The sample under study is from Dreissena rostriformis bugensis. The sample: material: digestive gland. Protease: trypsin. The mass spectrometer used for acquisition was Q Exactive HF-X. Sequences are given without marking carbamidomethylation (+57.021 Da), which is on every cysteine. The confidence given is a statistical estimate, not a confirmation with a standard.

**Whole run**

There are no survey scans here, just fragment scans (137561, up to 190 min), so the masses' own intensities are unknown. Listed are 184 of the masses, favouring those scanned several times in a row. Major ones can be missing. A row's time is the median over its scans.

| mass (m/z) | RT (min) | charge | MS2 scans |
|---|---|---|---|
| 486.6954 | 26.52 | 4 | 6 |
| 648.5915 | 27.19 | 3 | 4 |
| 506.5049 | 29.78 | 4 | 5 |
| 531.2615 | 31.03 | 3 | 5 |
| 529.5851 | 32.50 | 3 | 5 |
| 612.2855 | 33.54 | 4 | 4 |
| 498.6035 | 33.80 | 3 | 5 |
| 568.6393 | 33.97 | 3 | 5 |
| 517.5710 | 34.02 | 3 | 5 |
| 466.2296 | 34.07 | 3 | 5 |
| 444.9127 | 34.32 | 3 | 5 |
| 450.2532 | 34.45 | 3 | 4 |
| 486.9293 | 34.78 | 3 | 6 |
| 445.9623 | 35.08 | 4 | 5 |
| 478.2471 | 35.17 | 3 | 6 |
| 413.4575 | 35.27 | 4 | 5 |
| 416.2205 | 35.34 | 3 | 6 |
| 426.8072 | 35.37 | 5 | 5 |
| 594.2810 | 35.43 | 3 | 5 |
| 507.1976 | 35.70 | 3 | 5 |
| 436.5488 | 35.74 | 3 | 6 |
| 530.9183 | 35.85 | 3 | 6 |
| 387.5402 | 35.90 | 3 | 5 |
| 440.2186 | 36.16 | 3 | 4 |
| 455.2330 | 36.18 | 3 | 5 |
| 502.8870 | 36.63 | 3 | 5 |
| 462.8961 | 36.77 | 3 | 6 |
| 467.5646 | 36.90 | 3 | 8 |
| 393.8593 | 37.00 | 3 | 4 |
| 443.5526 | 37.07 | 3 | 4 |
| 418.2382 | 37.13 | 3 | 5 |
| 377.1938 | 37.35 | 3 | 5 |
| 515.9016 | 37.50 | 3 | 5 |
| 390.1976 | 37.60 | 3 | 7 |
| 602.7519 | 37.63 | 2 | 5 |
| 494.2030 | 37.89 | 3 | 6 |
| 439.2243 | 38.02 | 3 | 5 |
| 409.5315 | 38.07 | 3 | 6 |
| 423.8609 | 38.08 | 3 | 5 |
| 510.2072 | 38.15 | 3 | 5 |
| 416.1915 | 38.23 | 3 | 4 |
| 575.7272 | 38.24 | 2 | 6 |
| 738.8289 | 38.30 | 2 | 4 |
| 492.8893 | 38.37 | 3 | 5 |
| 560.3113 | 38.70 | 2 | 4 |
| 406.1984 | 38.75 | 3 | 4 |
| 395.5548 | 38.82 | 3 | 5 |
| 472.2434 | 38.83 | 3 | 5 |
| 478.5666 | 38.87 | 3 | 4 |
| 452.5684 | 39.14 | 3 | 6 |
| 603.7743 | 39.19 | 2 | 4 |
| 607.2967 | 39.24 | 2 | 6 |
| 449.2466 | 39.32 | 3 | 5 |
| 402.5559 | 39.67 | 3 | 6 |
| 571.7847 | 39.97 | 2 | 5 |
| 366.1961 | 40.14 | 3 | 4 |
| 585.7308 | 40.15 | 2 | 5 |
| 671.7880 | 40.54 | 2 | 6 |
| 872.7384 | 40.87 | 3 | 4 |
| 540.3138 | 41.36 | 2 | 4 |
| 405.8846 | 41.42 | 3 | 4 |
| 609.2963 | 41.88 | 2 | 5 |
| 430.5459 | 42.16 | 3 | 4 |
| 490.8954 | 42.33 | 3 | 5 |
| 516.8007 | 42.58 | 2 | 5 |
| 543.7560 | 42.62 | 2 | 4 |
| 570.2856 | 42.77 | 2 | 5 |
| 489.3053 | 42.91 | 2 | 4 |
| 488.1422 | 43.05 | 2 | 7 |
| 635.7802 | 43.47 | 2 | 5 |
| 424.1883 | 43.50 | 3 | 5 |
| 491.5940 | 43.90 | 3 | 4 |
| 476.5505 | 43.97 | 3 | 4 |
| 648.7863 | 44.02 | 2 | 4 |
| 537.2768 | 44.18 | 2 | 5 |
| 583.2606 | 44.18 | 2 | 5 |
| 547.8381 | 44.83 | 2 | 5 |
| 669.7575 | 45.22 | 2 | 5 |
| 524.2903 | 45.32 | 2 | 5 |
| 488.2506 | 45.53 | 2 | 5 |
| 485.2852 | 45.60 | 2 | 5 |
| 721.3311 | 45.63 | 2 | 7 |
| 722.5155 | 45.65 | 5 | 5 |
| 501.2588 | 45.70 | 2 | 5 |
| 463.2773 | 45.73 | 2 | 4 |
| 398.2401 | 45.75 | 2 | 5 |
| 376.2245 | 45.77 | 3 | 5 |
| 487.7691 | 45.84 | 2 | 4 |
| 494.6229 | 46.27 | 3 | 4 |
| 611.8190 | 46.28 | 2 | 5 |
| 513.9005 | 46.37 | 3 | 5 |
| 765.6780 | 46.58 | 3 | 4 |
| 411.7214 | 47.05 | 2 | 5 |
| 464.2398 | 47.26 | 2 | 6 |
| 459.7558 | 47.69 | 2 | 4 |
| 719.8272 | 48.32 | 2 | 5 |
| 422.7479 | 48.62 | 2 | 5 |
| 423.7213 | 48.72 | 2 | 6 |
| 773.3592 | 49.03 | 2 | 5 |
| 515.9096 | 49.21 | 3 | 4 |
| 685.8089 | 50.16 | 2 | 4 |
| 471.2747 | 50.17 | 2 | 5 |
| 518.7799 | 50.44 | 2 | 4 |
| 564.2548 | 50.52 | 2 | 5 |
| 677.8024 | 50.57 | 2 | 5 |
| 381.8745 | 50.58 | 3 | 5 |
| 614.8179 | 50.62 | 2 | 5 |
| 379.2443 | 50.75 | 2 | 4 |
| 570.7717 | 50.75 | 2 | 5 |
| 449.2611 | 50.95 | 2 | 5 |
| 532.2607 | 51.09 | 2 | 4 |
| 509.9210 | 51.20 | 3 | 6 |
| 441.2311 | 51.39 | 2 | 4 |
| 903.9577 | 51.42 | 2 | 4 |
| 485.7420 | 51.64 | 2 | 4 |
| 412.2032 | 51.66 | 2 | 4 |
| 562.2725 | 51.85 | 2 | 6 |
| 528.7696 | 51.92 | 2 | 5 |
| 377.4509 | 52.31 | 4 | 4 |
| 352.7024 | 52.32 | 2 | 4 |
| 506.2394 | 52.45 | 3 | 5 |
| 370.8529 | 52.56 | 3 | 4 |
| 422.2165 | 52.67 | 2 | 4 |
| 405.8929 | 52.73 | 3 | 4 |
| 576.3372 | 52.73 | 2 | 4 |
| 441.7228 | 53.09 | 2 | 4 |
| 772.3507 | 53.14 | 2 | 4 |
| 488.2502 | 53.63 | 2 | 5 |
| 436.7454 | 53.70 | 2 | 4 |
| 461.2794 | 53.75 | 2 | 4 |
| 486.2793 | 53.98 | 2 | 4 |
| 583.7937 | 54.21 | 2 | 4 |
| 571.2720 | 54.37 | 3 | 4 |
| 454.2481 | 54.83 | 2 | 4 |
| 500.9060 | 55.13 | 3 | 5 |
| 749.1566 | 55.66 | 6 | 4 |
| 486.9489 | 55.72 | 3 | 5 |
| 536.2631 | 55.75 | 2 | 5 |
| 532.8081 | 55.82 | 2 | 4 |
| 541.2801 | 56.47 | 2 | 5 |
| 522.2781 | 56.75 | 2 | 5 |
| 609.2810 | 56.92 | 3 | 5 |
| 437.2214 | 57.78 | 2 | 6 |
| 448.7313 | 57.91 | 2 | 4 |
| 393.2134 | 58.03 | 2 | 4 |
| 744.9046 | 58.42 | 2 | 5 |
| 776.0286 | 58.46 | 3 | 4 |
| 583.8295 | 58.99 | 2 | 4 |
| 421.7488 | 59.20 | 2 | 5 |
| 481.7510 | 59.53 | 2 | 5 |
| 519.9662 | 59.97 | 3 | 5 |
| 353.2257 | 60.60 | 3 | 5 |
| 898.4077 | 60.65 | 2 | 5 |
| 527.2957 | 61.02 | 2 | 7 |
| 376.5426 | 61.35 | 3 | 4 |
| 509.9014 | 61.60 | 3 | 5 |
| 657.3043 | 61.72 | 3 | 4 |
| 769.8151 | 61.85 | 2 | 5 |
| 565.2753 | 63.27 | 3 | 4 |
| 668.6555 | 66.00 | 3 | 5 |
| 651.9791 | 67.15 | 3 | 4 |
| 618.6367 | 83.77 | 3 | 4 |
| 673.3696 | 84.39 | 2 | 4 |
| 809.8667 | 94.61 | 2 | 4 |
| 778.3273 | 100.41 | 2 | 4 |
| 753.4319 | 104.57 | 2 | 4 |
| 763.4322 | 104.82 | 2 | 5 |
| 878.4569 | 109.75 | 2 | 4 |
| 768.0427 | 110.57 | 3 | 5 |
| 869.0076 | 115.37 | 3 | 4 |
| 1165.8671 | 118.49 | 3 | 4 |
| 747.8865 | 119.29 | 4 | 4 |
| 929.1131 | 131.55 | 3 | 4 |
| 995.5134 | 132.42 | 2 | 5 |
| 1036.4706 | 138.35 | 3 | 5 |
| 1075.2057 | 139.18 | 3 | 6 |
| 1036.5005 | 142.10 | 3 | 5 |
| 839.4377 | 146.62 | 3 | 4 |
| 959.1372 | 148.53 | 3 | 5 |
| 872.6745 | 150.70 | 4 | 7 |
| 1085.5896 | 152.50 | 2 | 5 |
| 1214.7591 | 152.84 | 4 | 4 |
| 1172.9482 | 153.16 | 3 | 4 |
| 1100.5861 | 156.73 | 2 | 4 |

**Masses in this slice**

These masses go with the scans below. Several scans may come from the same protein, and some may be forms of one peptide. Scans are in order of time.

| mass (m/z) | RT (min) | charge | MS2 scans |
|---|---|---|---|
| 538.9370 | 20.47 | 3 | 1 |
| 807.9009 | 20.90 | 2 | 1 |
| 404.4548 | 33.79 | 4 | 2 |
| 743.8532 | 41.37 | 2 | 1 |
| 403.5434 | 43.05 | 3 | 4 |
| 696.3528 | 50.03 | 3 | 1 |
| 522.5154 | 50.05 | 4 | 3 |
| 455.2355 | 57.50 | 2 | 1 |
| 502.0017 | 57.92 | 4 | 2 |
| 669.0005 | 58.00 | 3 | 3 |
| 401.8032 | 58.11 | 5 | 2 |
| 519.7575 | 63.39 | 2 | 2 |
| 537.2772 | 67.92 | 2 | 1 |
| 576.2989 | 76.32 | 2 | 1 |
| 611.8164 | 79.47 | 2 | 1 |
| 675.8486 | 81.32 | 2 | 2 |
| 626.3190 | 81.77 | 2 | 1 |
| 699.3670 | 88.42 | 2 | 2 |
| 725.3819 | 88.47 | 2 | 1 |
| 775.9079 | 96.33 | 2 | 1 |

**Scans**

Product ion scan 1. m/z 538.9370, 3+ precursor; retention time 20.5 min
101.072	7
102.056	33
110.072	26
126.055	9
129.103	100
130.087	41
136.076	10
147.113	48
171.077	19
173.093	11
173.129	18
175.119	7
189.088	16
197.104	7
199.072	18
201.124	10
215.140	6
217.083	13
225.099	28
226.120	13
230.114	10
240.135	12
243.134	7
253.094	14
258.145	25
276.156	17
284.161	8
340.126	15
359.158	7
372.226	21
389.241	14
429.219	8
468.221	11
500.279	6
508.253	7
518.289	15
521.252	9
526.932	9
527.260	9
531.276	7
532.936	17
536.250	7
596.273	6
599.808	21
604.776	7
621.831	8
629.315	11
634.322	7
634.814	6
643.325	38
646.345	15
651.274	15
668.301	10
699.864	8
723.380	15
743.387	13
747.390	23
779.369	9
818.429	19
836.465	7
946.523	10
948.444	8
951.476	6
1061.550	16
Putative peptide: ESISHDKATQELEK
ID confidence: firm, 99%
Source protein: Thymosin beta (DPMN_113171, A0A9D4KH13, Dreissena polymorpha)
Peak identities:
129.103 y1-H2O
147.113 y1
130.087 y1-NH3
643.325 y11++
102.056 a1
225.099 internal-SH
110.072 imm. H
258.145 y2-H2O
747.390 y6
599.808 y10++
818.429 y7
199.072 b2-H2O
173.129 internal-SI-CO
532.936 parent-H2O+++
276.156 y2
1061.550 y9
189.088 a2
651.274 b6-H2O
340.126 internal-SHD
646.345 y5
389.241 y3
253.094 internal-HD
217.083 b2
743.387 y13++
629.315 y5-NH3
173.093 internal-AT
468.221 internal-SHDK
230.114 internal-TQ
201.124 internal-SI
946.523 y8
779.369 b7-H2O
699.864 y12++
429.219 y11+++
536.250 b5-H2O
359.158 internal-TQE
101.072 imm. Q
634.322 y11-H2O++
531.276 y9++
243.134 internal-EL
197.104 internal-SH-CO
634.814 y11-NH3++
215.140 internal-EL-CO

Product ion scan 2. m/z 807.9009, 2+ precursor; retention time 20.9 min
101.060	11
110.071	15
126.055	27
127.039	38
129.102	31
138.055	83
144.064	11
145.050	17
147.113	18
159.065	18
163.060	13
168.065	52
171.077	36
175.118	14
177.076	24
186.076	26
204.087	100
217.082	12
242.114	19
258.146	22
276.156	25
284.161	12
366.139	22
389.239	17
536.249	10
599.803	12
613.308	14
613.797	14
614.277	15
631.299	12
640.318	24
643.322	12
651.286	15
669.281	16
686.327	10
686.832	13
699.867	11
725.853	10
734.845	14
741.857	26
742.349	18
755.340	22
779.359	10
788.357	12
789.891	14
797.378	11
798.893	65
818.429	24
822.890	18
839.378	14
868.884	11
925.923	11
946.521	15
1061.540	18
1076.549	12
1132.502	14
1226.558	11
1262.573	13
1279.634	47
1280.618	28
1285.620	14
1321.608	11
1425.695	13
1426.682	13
Same neutral mass as scan 1, at another charge and at about the same time. Recurring here: scan 1's y2, y3, y7, y8, y9, y10++, y11++ and y12++.
Putative peptide: ESISHDKATQELEK
ID confidence: firm, 99%
Source protein: Thymosin beta (DPMN_113171, A0A9D4KH13, Dreissena polymorpha)
Peak identities:
798.893 parent-H2O++
129.102 y1-H2O
276.156 y2
818.429 y7
258.146 y2-H2O
147.113 y1
1061.540 y9
389.239 y3
669.281 b6
110.071 imm. H
946.521 y8
651.286 b6-H2O
1285.620 y11
734.845 b13++
613.797 b11++
643.322 y11++
599.803 y10++
217.082 b2
699.867 y12++
1226.558 b11
797.378 b7
779.359 b7-H2O
536.249 b5-H2O
725.853 b13-H2O++

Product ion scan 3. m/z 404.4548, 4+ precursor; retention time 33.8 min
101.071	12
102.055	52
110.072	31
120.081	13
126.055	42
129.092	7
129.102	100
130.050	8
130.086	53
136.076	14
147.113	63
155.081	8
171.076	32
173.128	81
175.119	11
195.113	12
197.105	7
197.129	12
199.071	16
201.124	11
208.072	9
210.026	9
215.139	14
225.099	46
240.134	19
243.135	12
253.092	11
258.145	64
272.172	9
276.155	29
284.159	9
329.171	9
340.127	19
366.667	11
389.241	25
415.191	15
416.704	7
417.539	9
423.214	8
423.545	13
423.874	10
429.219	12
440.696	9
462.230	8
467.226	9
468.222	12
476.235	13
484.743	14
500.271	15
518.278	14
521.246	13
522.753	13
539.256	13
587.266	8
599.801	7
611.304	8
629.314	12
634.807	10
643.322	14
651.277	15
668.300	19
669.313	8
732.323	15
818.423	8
The same neutral mass as scan 1, at another charge, but 13 min later. Shared peaks include scan 1's y1, y2, y3, y7, y10++, y11++ and y11+++.
Putative peptide: ESISHDKATQELEK
ID confidence: firm, 99%
Source protein: Thymosin beta (DPMN_113171, A0A9D4KH13, Dreissena polymorpha)
Peak identities:
129.102 y1-H2O
258.145 y2-H2O
147.113 y1
130.086 y1-NH3
102.055 a1
110.072 imm. H
276.155 y2
389.241 y3
340.127 internal-SHD
199.071 b2-H2O
500.271 y4-H2O
651.277 b6-H2O
518.278 y4
643.322 y11++
476.235 b9-H2O++
629.314 y5-NH3
429.219 y11+++
468.222 internal-SHDK
101.071 imm. Q
634.807 y11-NH3++
818.423 y7
599.801 y10++

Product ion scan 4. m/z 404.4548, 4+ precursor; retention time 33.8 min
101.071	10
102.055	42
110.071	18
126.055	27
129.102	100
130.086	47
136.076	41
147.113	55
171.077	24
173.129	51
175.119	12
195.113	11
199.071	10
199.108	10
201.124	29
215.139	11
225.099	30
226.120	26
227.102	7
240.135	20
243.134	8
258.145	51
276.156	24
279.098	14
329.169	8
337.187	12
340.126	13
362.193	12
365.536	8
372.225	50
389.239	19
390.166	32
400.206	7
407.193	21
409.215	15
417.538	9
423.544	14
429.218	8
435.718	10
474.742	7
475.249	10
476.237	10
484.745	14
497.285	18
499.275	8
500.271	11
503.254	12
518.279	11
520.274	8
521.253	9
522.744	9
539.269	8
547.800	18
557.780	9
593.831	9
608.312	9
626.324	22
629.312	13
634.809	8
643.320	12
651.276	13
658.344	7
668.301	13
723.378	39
Same precursor as scan 3 and at about the same time. Recurring here: that scan's y1, y2, y3, y4, y11++ and y11+++.
Putative peptide: ESISHDKATQELEK
ID confidence: good, 90%
Source protein: Thymosin beta (DPMN_113171, A0A9D4KH13, Dreissena polymorpha)
Peak identities:
129.102 y1-H2O
147.113 y1
258.145 y2-H2O
130.086 y1-NH3
102.055 a1
276.156 y2
389.239 y3
110.071 imm. H
629.312 y5-NH3
340.126 internal-SHD
651.276 b6-H2O
643.320 y11++
500.271 y4-H2O
518.279 y4
476.237 b9-H2O++
101.071 imm. Q
199.071 b2-H2O
429.218 y11+++
634.809 y11-NH3++
400.206 y10+++

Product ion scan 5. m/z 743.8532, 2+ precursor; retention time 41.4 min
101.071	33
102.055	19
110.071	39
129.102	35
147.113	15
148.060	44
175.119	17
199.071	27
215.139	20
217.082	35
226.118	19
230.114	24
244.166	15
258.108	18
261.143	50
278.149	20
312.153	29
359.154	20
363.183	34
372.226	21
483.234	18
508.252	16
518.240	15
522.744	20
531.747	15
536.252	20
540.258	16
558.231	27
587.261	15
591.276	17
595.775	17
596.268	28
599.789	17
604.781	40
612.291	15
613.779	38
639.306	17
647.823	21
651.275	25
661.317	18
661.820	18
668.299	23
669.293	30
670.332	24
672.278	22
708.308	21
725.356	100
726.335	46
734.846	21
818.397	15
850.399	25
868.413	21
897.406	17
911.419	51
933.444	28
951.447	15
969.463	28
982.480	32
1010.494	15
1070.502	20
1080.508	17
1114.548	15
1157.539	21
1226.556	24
Relative to scan 2, the neutral mass is about 128.10 Da lighter. Recurring here: scan 2's b2, b6 and b11. Moved by the same mass: that scan's y2 to 148.060 (y1 here), y3 to 261.143 (y2 here), y9 to 933.444 (y8 here), y11 to 1157.539 (y10 here).
Putative peptide: ESISHDKATQELE
ID confidence: firm, 99%
Source protein: Thymosin beta (DPMN_113171, A0A9D4KH13, Dreissena polymorpha)
Peak identities:
261.143 y2
148.060 y1
604.781 b11-H2O++
110.071 imm. H
613.779 b11++
217.082 b2
101.071 imm. Q
669.293 b6
312.153 b3-H2O
933.444 y8
969.463 b9
199.071 b2-H2O
651.275 b6-H2O
850.399 b8-H2O
1226.556 b11
230.114 internal-TQ
670.332 b12++
868.413 b8
1157.539 y10
734.846 parent-H2O++
536.252 b5-H2O
1070.502 y9
359.154 internal-TQE
102.055 a1
661.820 b12-NH3++
258.108 internal-QE
661.317 b12-H2O++
1080.508 b10-NH3
540.258 b10-H2O++
951.447 b9-H2O
518.240 y4

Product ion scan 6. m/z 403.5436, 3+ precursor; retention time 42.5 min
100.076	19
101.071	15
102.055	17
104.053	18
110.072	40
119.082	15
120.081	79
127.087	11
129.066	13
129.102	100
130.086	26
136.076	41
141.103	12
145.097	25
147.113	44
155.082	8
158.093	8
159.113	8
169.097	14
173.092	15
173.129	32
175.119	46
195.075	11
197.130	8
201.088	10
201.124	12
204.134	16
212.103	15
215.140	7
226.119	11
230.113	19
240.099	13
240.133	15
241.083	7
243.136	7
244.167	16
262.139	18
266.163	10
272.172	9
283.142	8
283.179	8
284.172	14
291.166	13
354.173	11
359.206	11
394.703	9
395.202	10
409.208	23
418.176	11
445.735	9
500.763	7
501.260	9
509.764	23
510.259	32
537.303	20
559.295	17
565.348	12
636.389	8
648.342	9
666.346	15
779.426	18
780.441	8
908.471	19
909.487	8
Putative peptide: ATQELEKFDK
ID confidence: firm, 99%
Source protein: Thymosin beta (DPMN_113171, A0A9D4KH13, Dreissena polymorpha)
Peak identities:
129.102 y1-H2O
120.081 imm. F
147.113 y1
510.259 y8-NH3++
130.086 y1-NH3
145.097 a2
409.208 y3
509.764 y8-H2O++
537.303 y4
908.471 y7
779.426 y6
262.139 y2
102.055 imm. E
101.071 imm. Q
666.346 y5
173.092 b2
445.735 y7-H2O++
155.082 b2-H2O
283.142 b3-H2O

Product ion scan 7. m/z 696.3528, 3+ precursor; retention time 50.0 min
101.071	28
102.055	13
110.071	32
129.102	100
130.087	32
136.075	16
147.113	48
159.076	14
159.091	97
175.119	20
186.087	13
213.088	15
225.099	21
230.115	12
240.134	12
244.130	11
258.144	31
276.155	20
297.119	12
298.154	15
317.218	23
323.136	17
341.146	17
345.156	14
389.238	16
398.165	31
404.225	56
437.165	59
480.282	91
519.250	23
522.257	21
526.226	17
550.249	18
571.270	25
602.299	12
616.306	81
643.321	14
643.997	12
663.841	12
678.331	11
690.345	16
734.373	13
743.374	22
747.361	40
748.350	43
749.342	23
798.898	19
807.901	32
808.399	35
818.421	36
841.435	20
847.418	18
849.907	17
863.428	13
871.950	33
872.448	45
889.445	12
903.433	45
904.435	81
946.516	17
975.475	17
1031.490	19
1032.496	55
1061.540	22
Compared with scan 3, the neutral mass is about 472.25 Da heavier. Recurring here: scan 3's y1, y2, y3, y7 and y11++.
Putative peptide: TGWKESISHDKATQELEK
ID confidence: firm, 99%
Source protein: Thymosin beta (DPMN_113171, A0A9D4KH13, Dreissena polymorpha)
Peak identities:
129.102 y1-H2O
159.091 imm. W
147.113 y1
872.448 y15++ iso1
818.421 y7
808.399 y14++ iso1
871.950 y15++
110.071 imm. H
130.087 y1-NH3
807.901 y14++
258.144 y2-H2O
101.071 imm. Q
571.270 b10++
1061.540 y9
743.374 y13++
276.155 y2
798.898 y14-H2O++
946.516 y8
849.907 b15++
690.345 parent-H2O+++
389.238 y3
159.076 b2
643.321 y11++
345.156 b3
734.373 y13-H2O++
863.428 y15-NH3++
102.055 imm. E
889.445 b8
602.299 b5

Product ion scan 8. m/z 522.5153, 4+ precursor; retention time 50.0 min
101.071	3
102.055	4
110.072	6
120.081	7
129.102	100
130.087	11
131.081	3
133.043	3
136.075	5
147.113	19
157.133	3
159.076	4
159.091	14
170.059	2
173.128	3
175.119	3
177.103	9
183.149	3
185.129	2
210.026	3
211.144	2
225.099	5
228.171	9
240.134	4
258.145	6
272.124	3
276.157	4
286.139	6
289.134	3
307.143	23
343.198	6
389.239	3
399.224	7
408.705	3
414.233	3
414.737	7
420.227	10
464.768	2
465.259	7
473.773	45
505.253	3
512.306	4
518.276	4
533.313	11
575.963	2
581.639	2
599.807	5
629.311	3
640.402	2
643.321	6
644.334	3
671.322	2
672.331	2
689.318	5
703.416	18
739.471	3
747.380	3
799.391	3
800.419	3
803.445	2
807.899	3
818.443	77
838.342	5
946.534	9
The same neutral mass as scan 7, in a different charge state and at about the same time. The peaks in common include scan 7's b2, y1, y2, y3, y8, y11++ and y14++.
Putative peptide: TGWKESISHDKATQELEK
ID confidence: firm, 99%
Source protein: Thymosin beta (DPMN_113171, A0A9D4KH13, Dreissena polymorpha)
Peak identities:
129.102 y1-H2O
473.773 y8++
147.113 y1
159.091 imm. W
130.087 y1-NH3
946.534 y8
465.259 y8-NH3++
110.072 imm. H
643.321 y11++
258.145 y2-H2O
689.318 b6
599.807 y10++
159.076 b2
102.055 imm. E
276.157 y2
518.276 y4
131.081 a2
629.311 y5-NH3
101.071 imm. Q
389.239 y3
800.419 y7-H2O
799.391 y14-NH3++
807.899 y14++
747.380 y6
671.322 b6-H2O
581.639 y15+++

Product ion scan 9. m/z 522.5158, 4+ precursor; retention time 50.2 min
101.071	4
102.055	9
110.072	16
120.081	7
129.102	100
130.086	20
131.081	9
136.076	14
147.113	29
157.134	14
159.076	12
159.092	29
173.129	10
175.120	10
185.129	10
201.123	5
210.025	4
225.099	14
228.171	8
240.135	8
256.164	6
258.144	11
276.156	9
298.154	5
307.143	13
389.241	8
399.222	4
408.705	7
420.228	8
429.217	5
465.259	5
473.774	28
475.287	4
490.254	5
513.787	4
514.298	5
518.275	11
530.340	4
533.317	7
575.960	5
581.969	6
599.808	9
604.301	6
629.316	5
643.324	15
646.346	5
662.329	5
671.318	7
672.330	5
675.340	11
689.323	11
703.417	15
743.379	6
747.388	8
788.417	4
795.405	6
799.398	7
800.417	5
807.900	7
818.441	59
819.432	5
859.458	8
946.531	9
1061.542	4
The same precursor as scan 8 and at about the same time. Shared peaks include scan 8's y2, y3, y4, y6, y8, y10++, y11++ and y14++.
Putative peptide: TGWKESISHDKATQELEK
ID confidence: firm, 99%
Source protein: Thymosin beta (DPMN_113171, A0A9D4KH13, Dreissena polymorpha)
Peak identities:
129.102 y1-H2O
159.092 imm. W
147.113 y1
130.086 y1-NH3
110.072 imm. H
643.324 y11++
225.099 internal-SH
159.076 b2
518.275 y4
689.323 b6
258.144 y2-H2O
173.129 internal-SI-CO
102.055 imm. E
599.808 y10++
276.156 y2
131.081 a2
946.531 y8
747.388 y6
389.241 y3
807.900 y14++
799.398 y14-NH3++
671.318 b6-H2O
743.379 y13++
201.123 internal-SI
629.316 y5-NH3
465.259 y8-NH3++
646.346 y5
429.217 y11+++
800.417 y7-H2O
662.329 b12-NH3++
1061.542 y9
101.071 imm. Q

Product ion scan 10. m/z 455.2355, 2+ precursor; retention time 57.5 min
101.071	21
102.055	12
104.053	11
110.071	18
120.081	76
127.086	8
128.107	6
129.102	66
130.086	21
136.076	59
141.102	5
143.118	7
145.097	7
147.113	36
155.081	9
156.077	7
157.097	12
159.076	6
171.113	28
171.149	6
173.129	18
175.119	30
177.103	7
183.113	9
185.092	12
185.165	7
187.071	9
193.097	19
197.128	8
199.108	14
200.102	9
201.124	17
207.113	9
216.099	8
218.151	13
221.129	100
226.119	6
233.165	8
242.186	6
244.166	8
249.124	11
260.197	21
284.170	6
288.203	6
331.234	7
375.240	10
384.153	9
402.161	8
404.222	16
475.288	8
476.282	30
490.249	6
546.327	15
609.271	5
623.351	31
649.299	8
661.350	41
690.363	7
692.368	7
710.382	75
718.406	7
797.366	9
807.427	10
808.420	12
Putative peptide: TFDASQLK
ID confidence: firm, 99%
Source protein: Thymosin beta (DPMN_113171, A0A9D4KH13, Dreissena polymorpha)
Peak identities:
221.129 a2
120.081 imm. F
129.102 y1-H2O
661.350 y6
147.113 y1
130.086 y1-NH3
101.071 imm. Q
260.197 y2
546.327 y5
808.420 y7
249.124 b2
475.288 y4
402.161 internal-DASQ
242.186 y2-H2O

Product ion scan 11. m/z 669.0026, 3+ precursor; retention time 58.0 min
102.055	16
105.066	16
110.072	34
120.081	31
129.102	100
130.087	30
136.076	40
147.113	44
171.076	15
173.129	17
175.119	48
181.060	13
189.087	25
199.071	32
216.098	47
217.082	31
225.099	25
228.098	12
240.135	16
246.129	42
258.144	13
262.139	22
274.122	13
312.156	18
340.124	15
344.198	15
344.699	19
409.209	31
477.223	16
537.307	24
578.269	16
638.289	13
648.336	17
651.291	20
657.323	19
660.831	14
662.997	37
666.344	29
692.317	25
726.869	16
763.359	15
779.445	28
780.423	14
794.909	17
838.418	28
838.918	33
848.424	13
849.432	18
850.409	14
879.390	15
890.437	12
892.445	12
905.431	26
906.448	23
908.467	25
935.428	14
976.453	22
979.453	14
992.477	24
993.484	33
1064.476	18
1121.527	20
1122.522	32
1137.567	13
Relative to scan 3, this peptide measures about 390.20 Da heavier. Recurring here: scan 3's y1. Moved by the same mass, divided by the ion's charge: that scan's y2 to 666.344 (y5 here), y4 to 908.467 (y7 here), y10++ to 794.909 (y13++ here), y11++ to 838.418 (y14++ here).
Putative peptide: ESISHDKATQELEKFDK
ID confidence: firm, 99%
Source protein: Thymosin beta (DPMN_113171, A0A9D4KH13, Dreissena polymorpha)
Peak identities:
129.102 y1-H2O
147.113 y1
662.997 parent-H2O+++
110.072 imm. H
838.918 y14++ iso1
199.071 b2-H2O
409.209 y3
120.081 imm. F
217.082 b2
130.087 y1-NH3
666.344 y5
838.418 y14++
908.467 y7
189.087 a2
537.307 y4
262.139 y2
312.156 b3-H2O
648.336 y5-H2O
794.909 y13++
102.055 a1
340.124 internal-SHD
850.409 b8-H2O
1137.567 y9

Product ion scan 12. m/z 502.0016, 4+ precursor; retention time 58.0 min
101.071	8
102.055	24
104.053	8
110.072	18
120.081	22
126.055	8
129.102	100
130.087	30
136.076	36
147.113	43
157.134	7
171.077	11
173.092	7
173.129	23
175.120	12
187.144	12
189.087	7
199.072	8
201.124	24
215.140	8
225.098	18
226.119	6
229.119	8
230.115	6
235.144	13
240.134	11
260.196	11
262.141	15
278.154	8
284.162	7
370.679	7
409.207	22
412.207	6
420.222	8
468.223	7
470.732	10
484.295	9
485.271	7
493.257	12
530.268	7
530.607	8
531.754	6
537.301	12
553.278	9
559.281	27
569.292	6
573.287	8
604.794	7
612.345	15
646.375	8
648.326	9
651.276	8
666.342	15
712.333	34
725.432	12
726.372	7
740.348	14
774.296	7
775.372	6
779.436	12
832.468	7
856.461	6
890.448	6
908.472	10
The same neutral mass as scan 11, at another charge and at about the same time. Recurring here: that scan's y1, y2, y3, y4, y5 and y7.
Putative peptide: ESISHDKATQELEKFDK
ID confidence: firm, 99%
Source protein: Thymosin beta (DPMN_113171, A0A9D4KH13, Dreissena polymorpha)
Peak identities:
129.102 y1-H2O
147.113 y1
130.087 y1-NH3
559.281 y14+++
102.055 a1
409.207 y3
120.081 imm. F
110.072 imm. H
666.342 y5
262.141 y2
537.301 y4
779.436 y6
908.472 y7
648.326 y5-H2O
199.072 b2-H2O
101.071 imm. Q
530.607 y13+++ iso1
651.276 b6-H2O
468.223 internal-SHDK
189.087 a2
530.268 y13+++
726.372 y12++
569.292 y9++

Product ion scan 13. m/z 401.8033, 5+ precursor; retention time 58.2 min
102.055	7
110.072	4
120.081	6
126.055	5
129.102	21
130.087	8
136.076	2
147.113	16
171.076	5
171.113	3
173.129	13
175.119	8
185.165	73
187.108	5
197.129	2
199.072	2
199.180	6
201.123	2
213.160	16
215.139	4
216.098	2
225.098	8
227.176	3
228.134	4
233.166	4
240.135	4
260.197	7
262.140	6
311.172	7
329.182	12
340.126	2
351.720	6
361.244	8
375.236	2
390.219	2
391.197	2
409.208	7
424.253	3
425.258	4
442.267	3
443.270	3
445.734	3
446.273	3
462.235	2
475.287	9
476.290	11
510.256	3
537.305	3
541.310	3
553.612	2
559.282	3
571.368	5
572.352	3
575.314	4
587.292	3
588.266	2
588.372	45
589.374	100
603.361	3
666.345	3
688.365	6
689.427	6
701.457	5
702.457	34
The same neutral mass as scan 12, in a different charge state and at about the same time. Shared peaks include scan 12's y1, y2, y3, y4, y5 and y14+++.
Putative peptide: ESISHDKATQELEKFDK
ID confidence: good, 90%
Source protein: Thymosin beta (DPMN_113171, A0A9D4KH13, Dreissena polymorpha)
Peak identities:
129.102 y1-H2O
147.113 y1
130.087 y1-NH3
409.208 y3
102.055 a1
262.140 y2
120.081 imm. F
110.072 imm. H
510.256 y8-NH3++
559.282 y14+++
537.305 y4
666.345 y5
445.734 y7-H2O++
199.072 b2-H2O
391.197 y3-H2O
390.219 y6++

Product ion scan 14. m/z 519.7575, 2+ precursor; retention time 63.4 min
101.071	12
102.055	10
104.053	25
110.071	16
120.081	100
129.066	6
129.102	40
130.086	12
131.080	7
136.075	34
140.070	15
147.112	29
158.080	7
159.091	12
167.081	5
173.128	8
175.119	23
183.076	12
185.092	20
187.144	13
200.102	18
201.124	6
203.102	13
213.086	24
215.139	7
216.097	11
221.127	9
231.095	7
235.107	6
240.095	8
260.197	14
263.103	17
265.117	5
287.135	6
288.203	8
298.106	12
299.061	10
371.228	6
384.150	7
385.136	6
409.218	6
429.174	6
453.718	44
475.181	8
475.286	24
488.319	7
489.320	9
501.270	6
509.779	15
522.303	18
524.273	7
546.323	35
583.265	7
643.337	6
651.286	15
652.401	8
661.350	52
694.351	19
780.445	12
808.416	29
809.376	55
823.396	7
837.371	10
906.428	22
Relative to scan 10, this peptide measures about 129.04 Da heavier. The peaks in common include scan 10's y1, y2, y4, y5, y6 and y7.
Putative peptide: ETFDASQLK
ID confidence: firm, 99%
Source protein: Thymosin beta (DPMN_113171, A0A9D4KH13, Dreissena polymorpha)
Peak identities:
120.081 imm. F
661.350 y6
129.102 y1-H2O
546.323 y5
808.416 y7
147.112 y1
475.286 y4
213.086 b2-H2O
260.197 y2
203.102 a2
101.071 imm. Q
130.086 y1-NH3
102.055 a1
475.181 b4-H2O
231.095 b2
371.228 y3-NH3
287.135 internal-ASQ
643.337 y6-H2O

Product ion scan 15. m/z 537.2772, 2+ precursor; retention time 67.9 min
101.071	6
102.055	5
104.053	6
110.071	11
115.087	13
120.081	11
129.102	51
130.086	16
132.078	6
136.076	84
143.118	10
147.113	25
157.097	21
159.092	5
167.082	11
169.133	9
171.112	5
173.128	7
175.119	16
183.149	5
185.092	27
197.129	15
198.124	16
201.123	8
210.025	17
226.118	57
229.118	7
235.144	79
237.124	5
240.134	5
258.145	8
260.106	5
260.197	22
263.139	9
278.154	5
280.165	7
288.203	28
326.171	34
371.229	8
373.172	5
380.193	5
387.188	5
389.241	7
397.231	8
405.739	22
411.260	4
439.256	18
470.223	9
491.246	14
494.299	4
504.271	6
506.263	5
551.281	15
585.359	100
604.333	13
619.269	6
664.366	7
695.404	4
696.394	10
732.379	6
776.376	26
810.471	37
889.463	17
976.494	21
Putative peptide: PSIGDISQEK
ID confidence: firm, 99%
Source protein: Thymosin beta (DPMN_113171, A0A9D4KH13, Dreissena polymorpha)
Peak identities:
129.102 y1-H2O
185.092 b2
776.376 y7
147.113 y1
157.097 a2
976.494 y9
889.463 y8
130.086 y1-NH3
491.246 y4
604.333 y5
167.082 b2-H2O
470.223 b5
258.145 y2-H2O
280.165 b3-H2O
101.071 imm. Q
102.055 imm. E
387.188 y3-NH3
373.172 internal-SIGD

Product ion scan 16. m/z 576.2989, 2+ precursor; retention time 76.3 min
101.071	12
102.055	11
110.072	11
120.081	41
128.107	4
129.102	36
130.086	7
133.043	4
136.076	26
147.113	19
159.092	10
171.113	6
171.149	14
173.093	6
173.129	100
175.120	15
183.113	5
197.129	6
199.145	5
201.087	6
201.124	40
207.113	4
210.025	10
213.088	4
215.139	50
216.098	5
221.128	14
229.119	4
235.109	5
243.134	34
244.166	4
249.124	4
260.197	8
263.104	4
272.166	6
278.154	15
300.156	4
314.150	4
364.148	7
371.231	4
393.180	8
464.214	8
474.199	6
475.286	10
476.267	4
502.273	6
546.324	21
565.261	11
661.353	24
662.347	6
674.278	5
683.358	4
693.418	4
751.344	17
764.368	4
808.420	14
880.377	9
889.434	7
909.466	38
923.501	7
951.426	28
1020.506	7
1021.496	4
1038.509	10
Against scan 14, this peptide measures about 113.08 Da heavier. The peaks in common include scan 14's y1, y2, y4, y5, y6 and y7.
Putative peptide: IETFDASQLK
ID confidence: firm, 99%
Source protein: Thymosin beta (DPMN_113171, A0A9D4KH13, Dreissena polymorpha)
Peak identities:
215.139 a2
120.081 imm. F
909.466 y8
129.102 y1-H2O
243.134 b2
661.353 y6
546.324 y5
147.113 y1
808.420 y7
101.071 imm. Q
102.055 imm. E
475.286 y4
1038.509 y9
260.197 y2
130.086 y1-NH3
1020.506 y9-H2O
364.148 internal-TFD
371.231 y3-NH3

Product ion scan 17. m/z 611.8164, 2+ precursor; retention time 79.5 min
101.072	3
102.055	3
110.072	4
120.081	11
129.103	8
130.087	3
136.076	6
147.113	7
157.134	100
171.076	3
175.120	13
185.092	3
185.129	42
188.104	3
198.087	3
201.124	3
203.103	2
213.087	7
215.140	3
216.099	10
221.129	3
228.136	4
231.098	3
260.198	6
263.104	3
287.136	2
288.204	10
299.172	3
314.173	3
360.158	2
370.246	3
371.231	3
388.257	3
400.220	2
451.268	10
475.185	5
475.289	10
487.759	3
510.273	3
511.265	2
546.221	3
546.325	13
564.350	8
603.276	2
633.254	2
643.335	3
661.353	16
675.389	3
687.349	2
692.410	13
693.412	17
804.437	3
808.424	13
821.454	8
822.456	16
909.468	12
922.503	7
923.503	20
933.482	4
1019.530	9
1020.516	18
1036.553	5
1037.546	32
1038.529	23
Compared with scan 16, the neutral mass is about 71.04 Da heavier. Shared peaks include scan 16's y1, y2, y4, y5, y6, y7 and y8. Shifted by that mass: that scan's b2 to 314.173 (b3 here).
Putative peptide: AIETFDASQLK
ID confidence: firm, 99%
Source protein: Thymosin beta (DPMN_113171, A0A9D4KH13, Dreissena polymorpha)
Peak identities:
157.134 a2
185.129 b2
661.353 y6
546.325 y5
808.424 y7
909.468 y8
120.081 imm. F
475.289 y4
216.099 internal-SQ
129.103 y1-H2O
213.087 internal-ET-H2O
147.113 y1
260.198 y2
198.087 internal-SQ-H2O
231.098 internal-ET
371.231 y3-NH3
263.104 internal-FD
188.104 internal-SQ-CO
101.072 imm. Q
388.257 y3
130.087 y1-NH3
102.055 imm. E
314.173 b3
370.246 y3-H2O
203.103 internal-ET-CO
287.136 internal-ASQ
400.220 internal-ASQL

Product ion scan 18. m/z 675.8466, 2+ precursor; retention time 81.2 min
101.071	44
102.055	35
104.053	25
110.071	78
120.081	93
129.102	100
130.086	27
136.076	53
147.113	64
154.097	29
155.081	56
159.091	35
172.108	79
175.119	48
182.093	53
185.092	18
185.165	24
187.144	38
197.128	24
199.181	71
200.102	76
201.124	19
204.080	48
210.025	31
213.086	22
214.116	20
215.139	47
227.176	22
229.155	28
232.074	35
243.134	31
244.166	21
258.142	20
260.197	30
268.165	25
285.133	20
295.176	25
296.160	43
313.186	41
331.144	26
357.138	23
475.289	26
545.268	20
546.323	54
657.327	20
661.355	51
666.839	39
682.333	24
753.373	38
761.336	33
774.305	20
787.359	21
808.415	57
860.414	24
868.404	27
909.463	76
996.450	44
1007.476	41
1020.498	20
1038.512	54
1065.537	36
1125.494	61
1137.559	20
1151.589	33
Against scan 17, this peptide measures about 128.06 Da heavier. The peaks in common include scan 17's y1, y2, y4, y5, y6, y7 and y8. Shifted by that mass: scan 17's b2 to 313.186 (b3 here).
Putative peptide: QAIETFDASQLK
ID confidence: firm, 99%
Source protein: Thymosin beta (DPMN_113171, A0A9D4KH13, Dreissena polymorpha)
Peak identities:
129.102 y1-H2O
120.081 imm. F
172.108 a2
909.463 y8
200.102 b2
147.113 y1
808.415 y7
546.323 y5
1038.512 y9
182.093 b2-H2O
661.355 y6
215.139 internal-IE-CO
101.071 a1
296.160 b3-NH3
313.186 b3
666.839 parent-H2O++
102.055 imm. E
1151.589 y10
243.134 internal-IE
260.197 y2
130.086 y1-NH3
475.289 y4
295.176 b3-H2O
787.359 b7-H2O
1020.498 y9-H2O

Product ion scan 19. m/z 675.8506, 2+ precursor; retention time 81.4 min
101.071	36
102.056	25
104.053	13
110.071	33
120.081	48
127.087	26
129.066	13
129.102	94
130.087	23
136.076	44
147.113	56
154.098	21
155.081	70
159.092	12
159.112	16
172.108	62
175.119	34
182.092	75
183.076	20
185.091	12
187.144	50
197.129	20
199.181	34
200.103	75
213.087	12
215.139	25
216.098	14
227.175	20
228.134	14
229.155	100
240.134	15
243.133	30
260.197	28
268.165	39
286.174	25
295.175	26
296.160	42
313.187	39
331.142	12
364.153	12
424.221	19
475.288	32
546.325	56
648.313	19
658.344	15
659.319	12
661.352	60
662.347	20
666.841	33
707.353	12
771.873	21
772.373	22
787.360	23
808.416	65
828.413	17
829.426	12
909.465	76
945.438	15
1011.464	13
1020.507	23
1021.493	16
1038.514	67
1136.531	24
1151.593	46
Same precursor as scan 18 and at about the same time. The peaks in common include scan 18's y2, y4, y5, y6, y7, y8, y9 and y10.
Putative peptide: QAIETFDASQLK
ID confidence: firm, 99%
Source protein: Thymosin beta (DPMN_113171, A0A9D4KH13, Dreissena polymorpha)
Peak identities:
129.102 y1-H2O
909.465 y8
200.103 b2
182.092 b2-H2O
1038.514 y9
808.416 y7
172.108 a2
661.352 y6
546.325 y5
147.113 y1
120.081 imm. F
1151.593 y10
296.160 b3-NH3
313.187 b3
101.071 a1
666.841 parent-H2O++
475.288 y4
243.133 internal-IE
260.197 y2
295.175 b3-H2O
215.139 internal-IE-CO
102.056 imm. E
1020.507 y9-H2O
787.360 b7-H2O
130.087 y1-NH3
183.076 b2-NH3
424.221 b4-H2O
1021.493 y9-NH3
945.438 b9-H2O
216.098 internal-SQ
364.153 internal-TFD

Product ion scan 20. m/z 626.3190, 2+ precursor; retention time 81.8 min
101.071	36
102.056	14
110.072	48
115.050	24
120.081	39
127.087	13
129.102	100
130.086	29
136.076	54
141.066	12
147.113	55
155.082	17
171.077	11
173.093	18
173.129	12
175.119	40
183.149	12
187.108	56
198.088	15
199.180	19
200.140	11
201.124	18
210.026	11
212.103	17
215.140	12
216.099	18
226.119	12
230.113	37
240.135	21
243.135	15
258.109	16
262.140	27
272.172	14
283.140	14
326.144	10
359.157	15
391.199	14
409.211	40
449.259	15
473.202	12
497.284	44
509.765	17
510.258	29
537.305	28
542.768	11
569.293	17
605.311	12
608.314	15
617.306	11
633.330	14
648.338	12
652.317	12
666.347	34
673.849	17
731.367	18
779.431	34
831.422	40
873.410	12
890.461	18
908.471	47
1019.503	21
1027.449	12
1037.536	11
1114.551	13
Against scan 6, the neutral mass is about 43.01 Da heavier. Recurring here: that scan's y1, y2, y3, y4, y5, y6 and y7. Moved by the same mass: that scan's b2 to 216.099.
Putative peptide: (carb)-ATQELEKFDK
ID confidence: good, 90%
Source protein: Thymosin beta (DPMN_113171, A0A9D4KH13, Dreissena polymorpha)
Peak identities:
129.102 y1-H2O
147.113 y1
908.471 y7
409.211 y3
120.081 imm. F
101.071 imm. Q
779.431 y6
666.347 y5
130.086 y1-NH3
510.258 y8-NH3++
537.305 y4
262.140 y2
115.050 b1
1019.503 y8-NH3
216.099 b2
890.461 y7-H2O
509.765 y8-H2O++
569.293 y9++
198.088 b2-H2O
359.157 internal-TQE
102.056 imm. E
391.199 y3-H2O
648.338 y5-H2O
473.202 b4
617.306 parent-H2O++
326.144 b3-H2O

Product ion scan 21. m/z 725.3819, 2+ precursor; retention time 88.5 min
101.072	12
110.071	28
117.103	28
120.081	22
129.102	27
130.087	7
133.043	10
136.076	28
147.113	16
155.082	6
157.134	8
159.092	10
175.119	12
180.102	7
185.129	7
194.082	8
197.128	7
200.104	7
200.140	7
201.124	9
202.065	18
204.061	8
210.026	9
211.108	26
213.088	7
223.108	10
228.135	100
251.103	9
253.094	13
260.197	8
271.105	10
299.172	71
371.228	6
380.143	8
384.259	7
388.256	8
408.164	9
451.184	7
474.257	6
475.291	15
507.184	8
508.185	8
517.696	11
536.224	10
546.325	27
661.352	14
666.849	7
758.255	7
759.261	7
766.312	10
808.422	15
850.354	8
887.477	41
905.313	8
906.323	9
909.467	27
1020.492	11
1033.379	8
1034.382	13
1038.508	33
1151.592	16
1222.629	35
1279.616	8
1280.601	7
Relative to scan 19, this peptide measures about 99.06 Da heavier. The peaks in common include scan 19's y2, y4, y5, y6, y7, y8, y9 and y10. Shifted by that mass: scan 19's b2 to 299.172 (b3 here).
Putative peptide: VQAIETFDASQLK
ID confidence: firm, 99%
Source protein: Thymosin beta (DPMN_113171, A0A9D4KH13, Dreissena polymorpha)
Peak identities:
228.135 b2
299.172 b3
1222.629 y11
1038.508 y9
909.467 y8
129.102 y1-H2O
546.325 y5
211.108 b2-NH3
120.081 imm. F
1151.592 y10
147.113 y1
475.291 y4
808.422 y7
661.352 y6
101.072 imm. Q
1020.492 y9-H2O
260.197 y2
388.256 y3
157.134 internal-AI-CO
185.129 internal-AI
200.140 a2
130.087 y1-NH3
200.104 internal-QA
666.849 y12-H2O++
371.228 y3-NH3

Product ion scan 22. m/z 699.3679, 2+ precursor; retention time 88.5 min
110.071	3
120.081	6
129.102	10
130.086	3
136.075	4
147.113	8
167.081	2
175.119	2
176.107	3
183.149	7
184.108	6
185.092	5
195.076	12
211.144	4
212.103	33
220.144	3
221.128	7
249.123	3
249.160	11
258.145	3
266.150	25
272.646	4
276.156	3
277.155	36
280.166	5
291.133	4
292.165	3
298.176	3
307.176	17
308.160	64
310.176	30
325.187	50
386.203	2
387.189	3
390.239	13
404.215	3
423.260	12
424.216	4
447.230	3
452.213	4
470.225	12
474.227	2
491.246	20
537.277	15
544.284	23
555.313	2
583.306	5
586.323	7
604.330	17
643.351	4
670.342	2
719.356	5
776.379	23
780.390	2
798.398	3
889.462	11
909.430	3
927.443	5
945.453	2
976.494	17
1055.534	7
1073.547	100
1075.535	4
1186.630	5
Against scan 15, the neutral mass is about 324.18 Da heavier. Shared peaks include that scan's y1, y4, y5, y7, y8 and y9.
Putative peptide: NPLPSIGDISQEK
ID confidence: firm, 99%
Source protein: Thymosin beta (DPMN_113171, A0A9D4KH13, Dreissena polymorpha)
Peak identities:
1073.547 y10
308.160 b3-NH3
325.187 b3
212.103 b2
776.379 y7
491.246 y4
976.494 y9
604.330 y5
307.176 b3-H2O
537.277 y10++
195.076 b2-NH3
470.225 internal-PSIGD
889.462 y8
129.102 y1-H2O
147.113 y1
1055.534 y10-H2O
183.149 internal-PL-CO
586.323 y5-H2O
184.108 a2
1186.630 y11
185.092 internal-PS
280.166 internal-LPS-H2O
583.306 internal-PSIGDI
719.356 y6
211.144 internal-PL
387.189 y3-NH3
298.176 internal-LPS
258.145 y2-H2O
276.156 y2
130.086 y1-NH3
404.215 y3
167.081 internal-PS-H2O
386.203 y3-H2O

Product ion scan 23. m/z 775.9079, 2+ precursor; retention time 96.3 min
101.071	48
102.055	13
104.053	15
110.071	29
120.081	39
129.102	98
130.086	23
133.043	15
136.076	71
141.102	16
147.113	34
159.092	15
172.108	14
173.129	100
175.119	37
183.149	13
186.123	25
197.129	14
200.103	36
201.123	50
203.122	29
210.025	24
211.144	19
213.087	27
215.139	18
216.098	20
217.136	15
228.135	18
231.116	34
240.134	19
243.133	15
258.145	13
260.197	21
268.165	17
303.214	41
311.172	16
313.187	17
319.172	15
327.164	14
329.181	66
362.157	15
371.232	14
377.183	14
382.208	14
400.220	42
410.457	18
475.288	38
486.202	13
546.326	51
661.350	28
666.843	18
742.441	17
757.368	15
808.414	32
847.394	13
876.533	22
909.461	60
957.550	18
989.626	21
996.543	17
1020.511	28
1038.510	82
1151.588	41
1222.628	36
Relative to scan 21, the neutral mass is about 101.05 Da heavier. Recurring here: that scan's y4, y5, y6, y7, y8, y9, y10 and y11. Shifted by that mass: scan 21's b2 to 329.181 (b3 here), b3 to 400.220 (b4 here).
Putative peptide: TVQAIETFDASQLK
ID confidence: firm, 99%
Source protein: Thymosin beta (DPMN_113171, A0A9D4KH13, Dreissena polymorpha)
Peak identities:
173.129 a2
129.102 y1-H2O
1038.510 y9
329.181 b3
909.461 y8
546.326 y5
201.123 b2
101.071 imm. Q
400.220 b4
1151.588 y10
120.081 imm. F
475.288 y4
1222.628 y11
200.103 internal-QA
147.113 y1
808.414 y7
661.350 y6
130.086 y1-NH3
260.197 y2
216.098 internal-SQ
215.139 internal-IE-CO
228.135 internal-VQ
666.843 y12-H2O++
313.187 internal-QAI
311.172 b3-H2O
243.133 internal-IE
371.232 y3-NH3
172.108 internal-QA-CO
382.208 b4-H2O
102.055 imm. E

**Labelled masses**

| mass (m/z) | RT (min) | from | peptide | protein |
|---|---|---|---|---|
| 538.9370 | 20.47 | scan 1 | ESISHDKATQELEK | Thymosin beta (A0A9D4KH13) |
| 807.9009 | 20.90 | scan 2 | ESISHDKATQELEK | Thymosin beta (A0A9D4KH13) |
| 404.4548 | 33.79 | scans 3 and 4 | ESISHDKATQELEK | Thymosin beta (A0A9D4KH13) |
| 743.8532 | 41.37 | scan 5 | ESISHDKATQELE | Thymosin beta (A0A9D4KH13) |
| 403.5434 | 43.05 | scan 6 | ATQELEKFDK | Thymosin beta (A0A9D4KH13) |
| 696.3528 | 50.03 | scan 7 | TGWKESISHDKATQELEK | Thymosin beta (A0A9D4KH13) |
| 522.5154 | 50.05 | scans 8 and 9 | TGWKESISHDKATQELEK | Thymosin beta (A0A9D4KH13) |
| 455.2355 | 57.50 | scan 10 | TFDASQLK | Thymosin beta (A0A9D4KH13) |
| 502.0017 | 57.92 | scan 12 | ESISHDKATQELEKFDK | Thymosin beta (A0A9D4KH13) |
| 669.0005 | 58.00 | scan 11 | ESISHDKATQELEKFDK | Thymosin beta (A0A9D4KH13) |
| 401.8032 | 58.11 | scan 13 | ESISHDKATQELEKFDK | Thymosin beta (A0A9D4KH13) |
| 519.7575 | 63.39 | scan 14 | ETFDASQLK | Thymosin beta (A0A9D4KH13) |
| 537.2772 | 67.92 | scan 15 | PSIGDISQEK | Thymosin beta (A0A9D4KH13) |
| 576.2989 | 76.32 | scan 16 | IETFDASQLK | Thymosin beta (A0A9D4KH13) |
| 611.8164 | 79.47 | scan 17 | AIETFDASQLK | Thymosin beta (A0A9D4KH13) |
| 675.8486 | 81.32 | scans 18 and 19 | QAIETFDASQLK | Thymosin beta (A0A9D4KH13) |
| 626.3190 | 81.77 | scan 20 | (carb)-ATQELEKFDK | Thymosin beta (A0A9D4KH13) |
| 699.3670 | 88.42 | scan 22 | NPLPSIGDISQEK | Thymosin beta (A0A9D4KH13) |
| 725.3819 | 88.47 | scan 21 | VQAIETFDASQLK | Thymosin beta (A0A9D4KH13) |
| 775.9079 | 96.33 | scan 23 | TVQAIETFDASQLK | Thymosin beta (A0A9D4KH13) |

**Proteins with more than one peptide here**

- Scans 1, 2, 3, 4, 5, 6, 7, 8, 9, 10, 11, 12, 13, 14, 15, 16, 17, 18, 19, 20, 21, 22 and 23: 14 peptides of Thymosin beta (DPMN_113171, A0A9D4KH13, Dreissena polymorpha). These scans cover residues 30-56 and 64-84 of its 182 residues.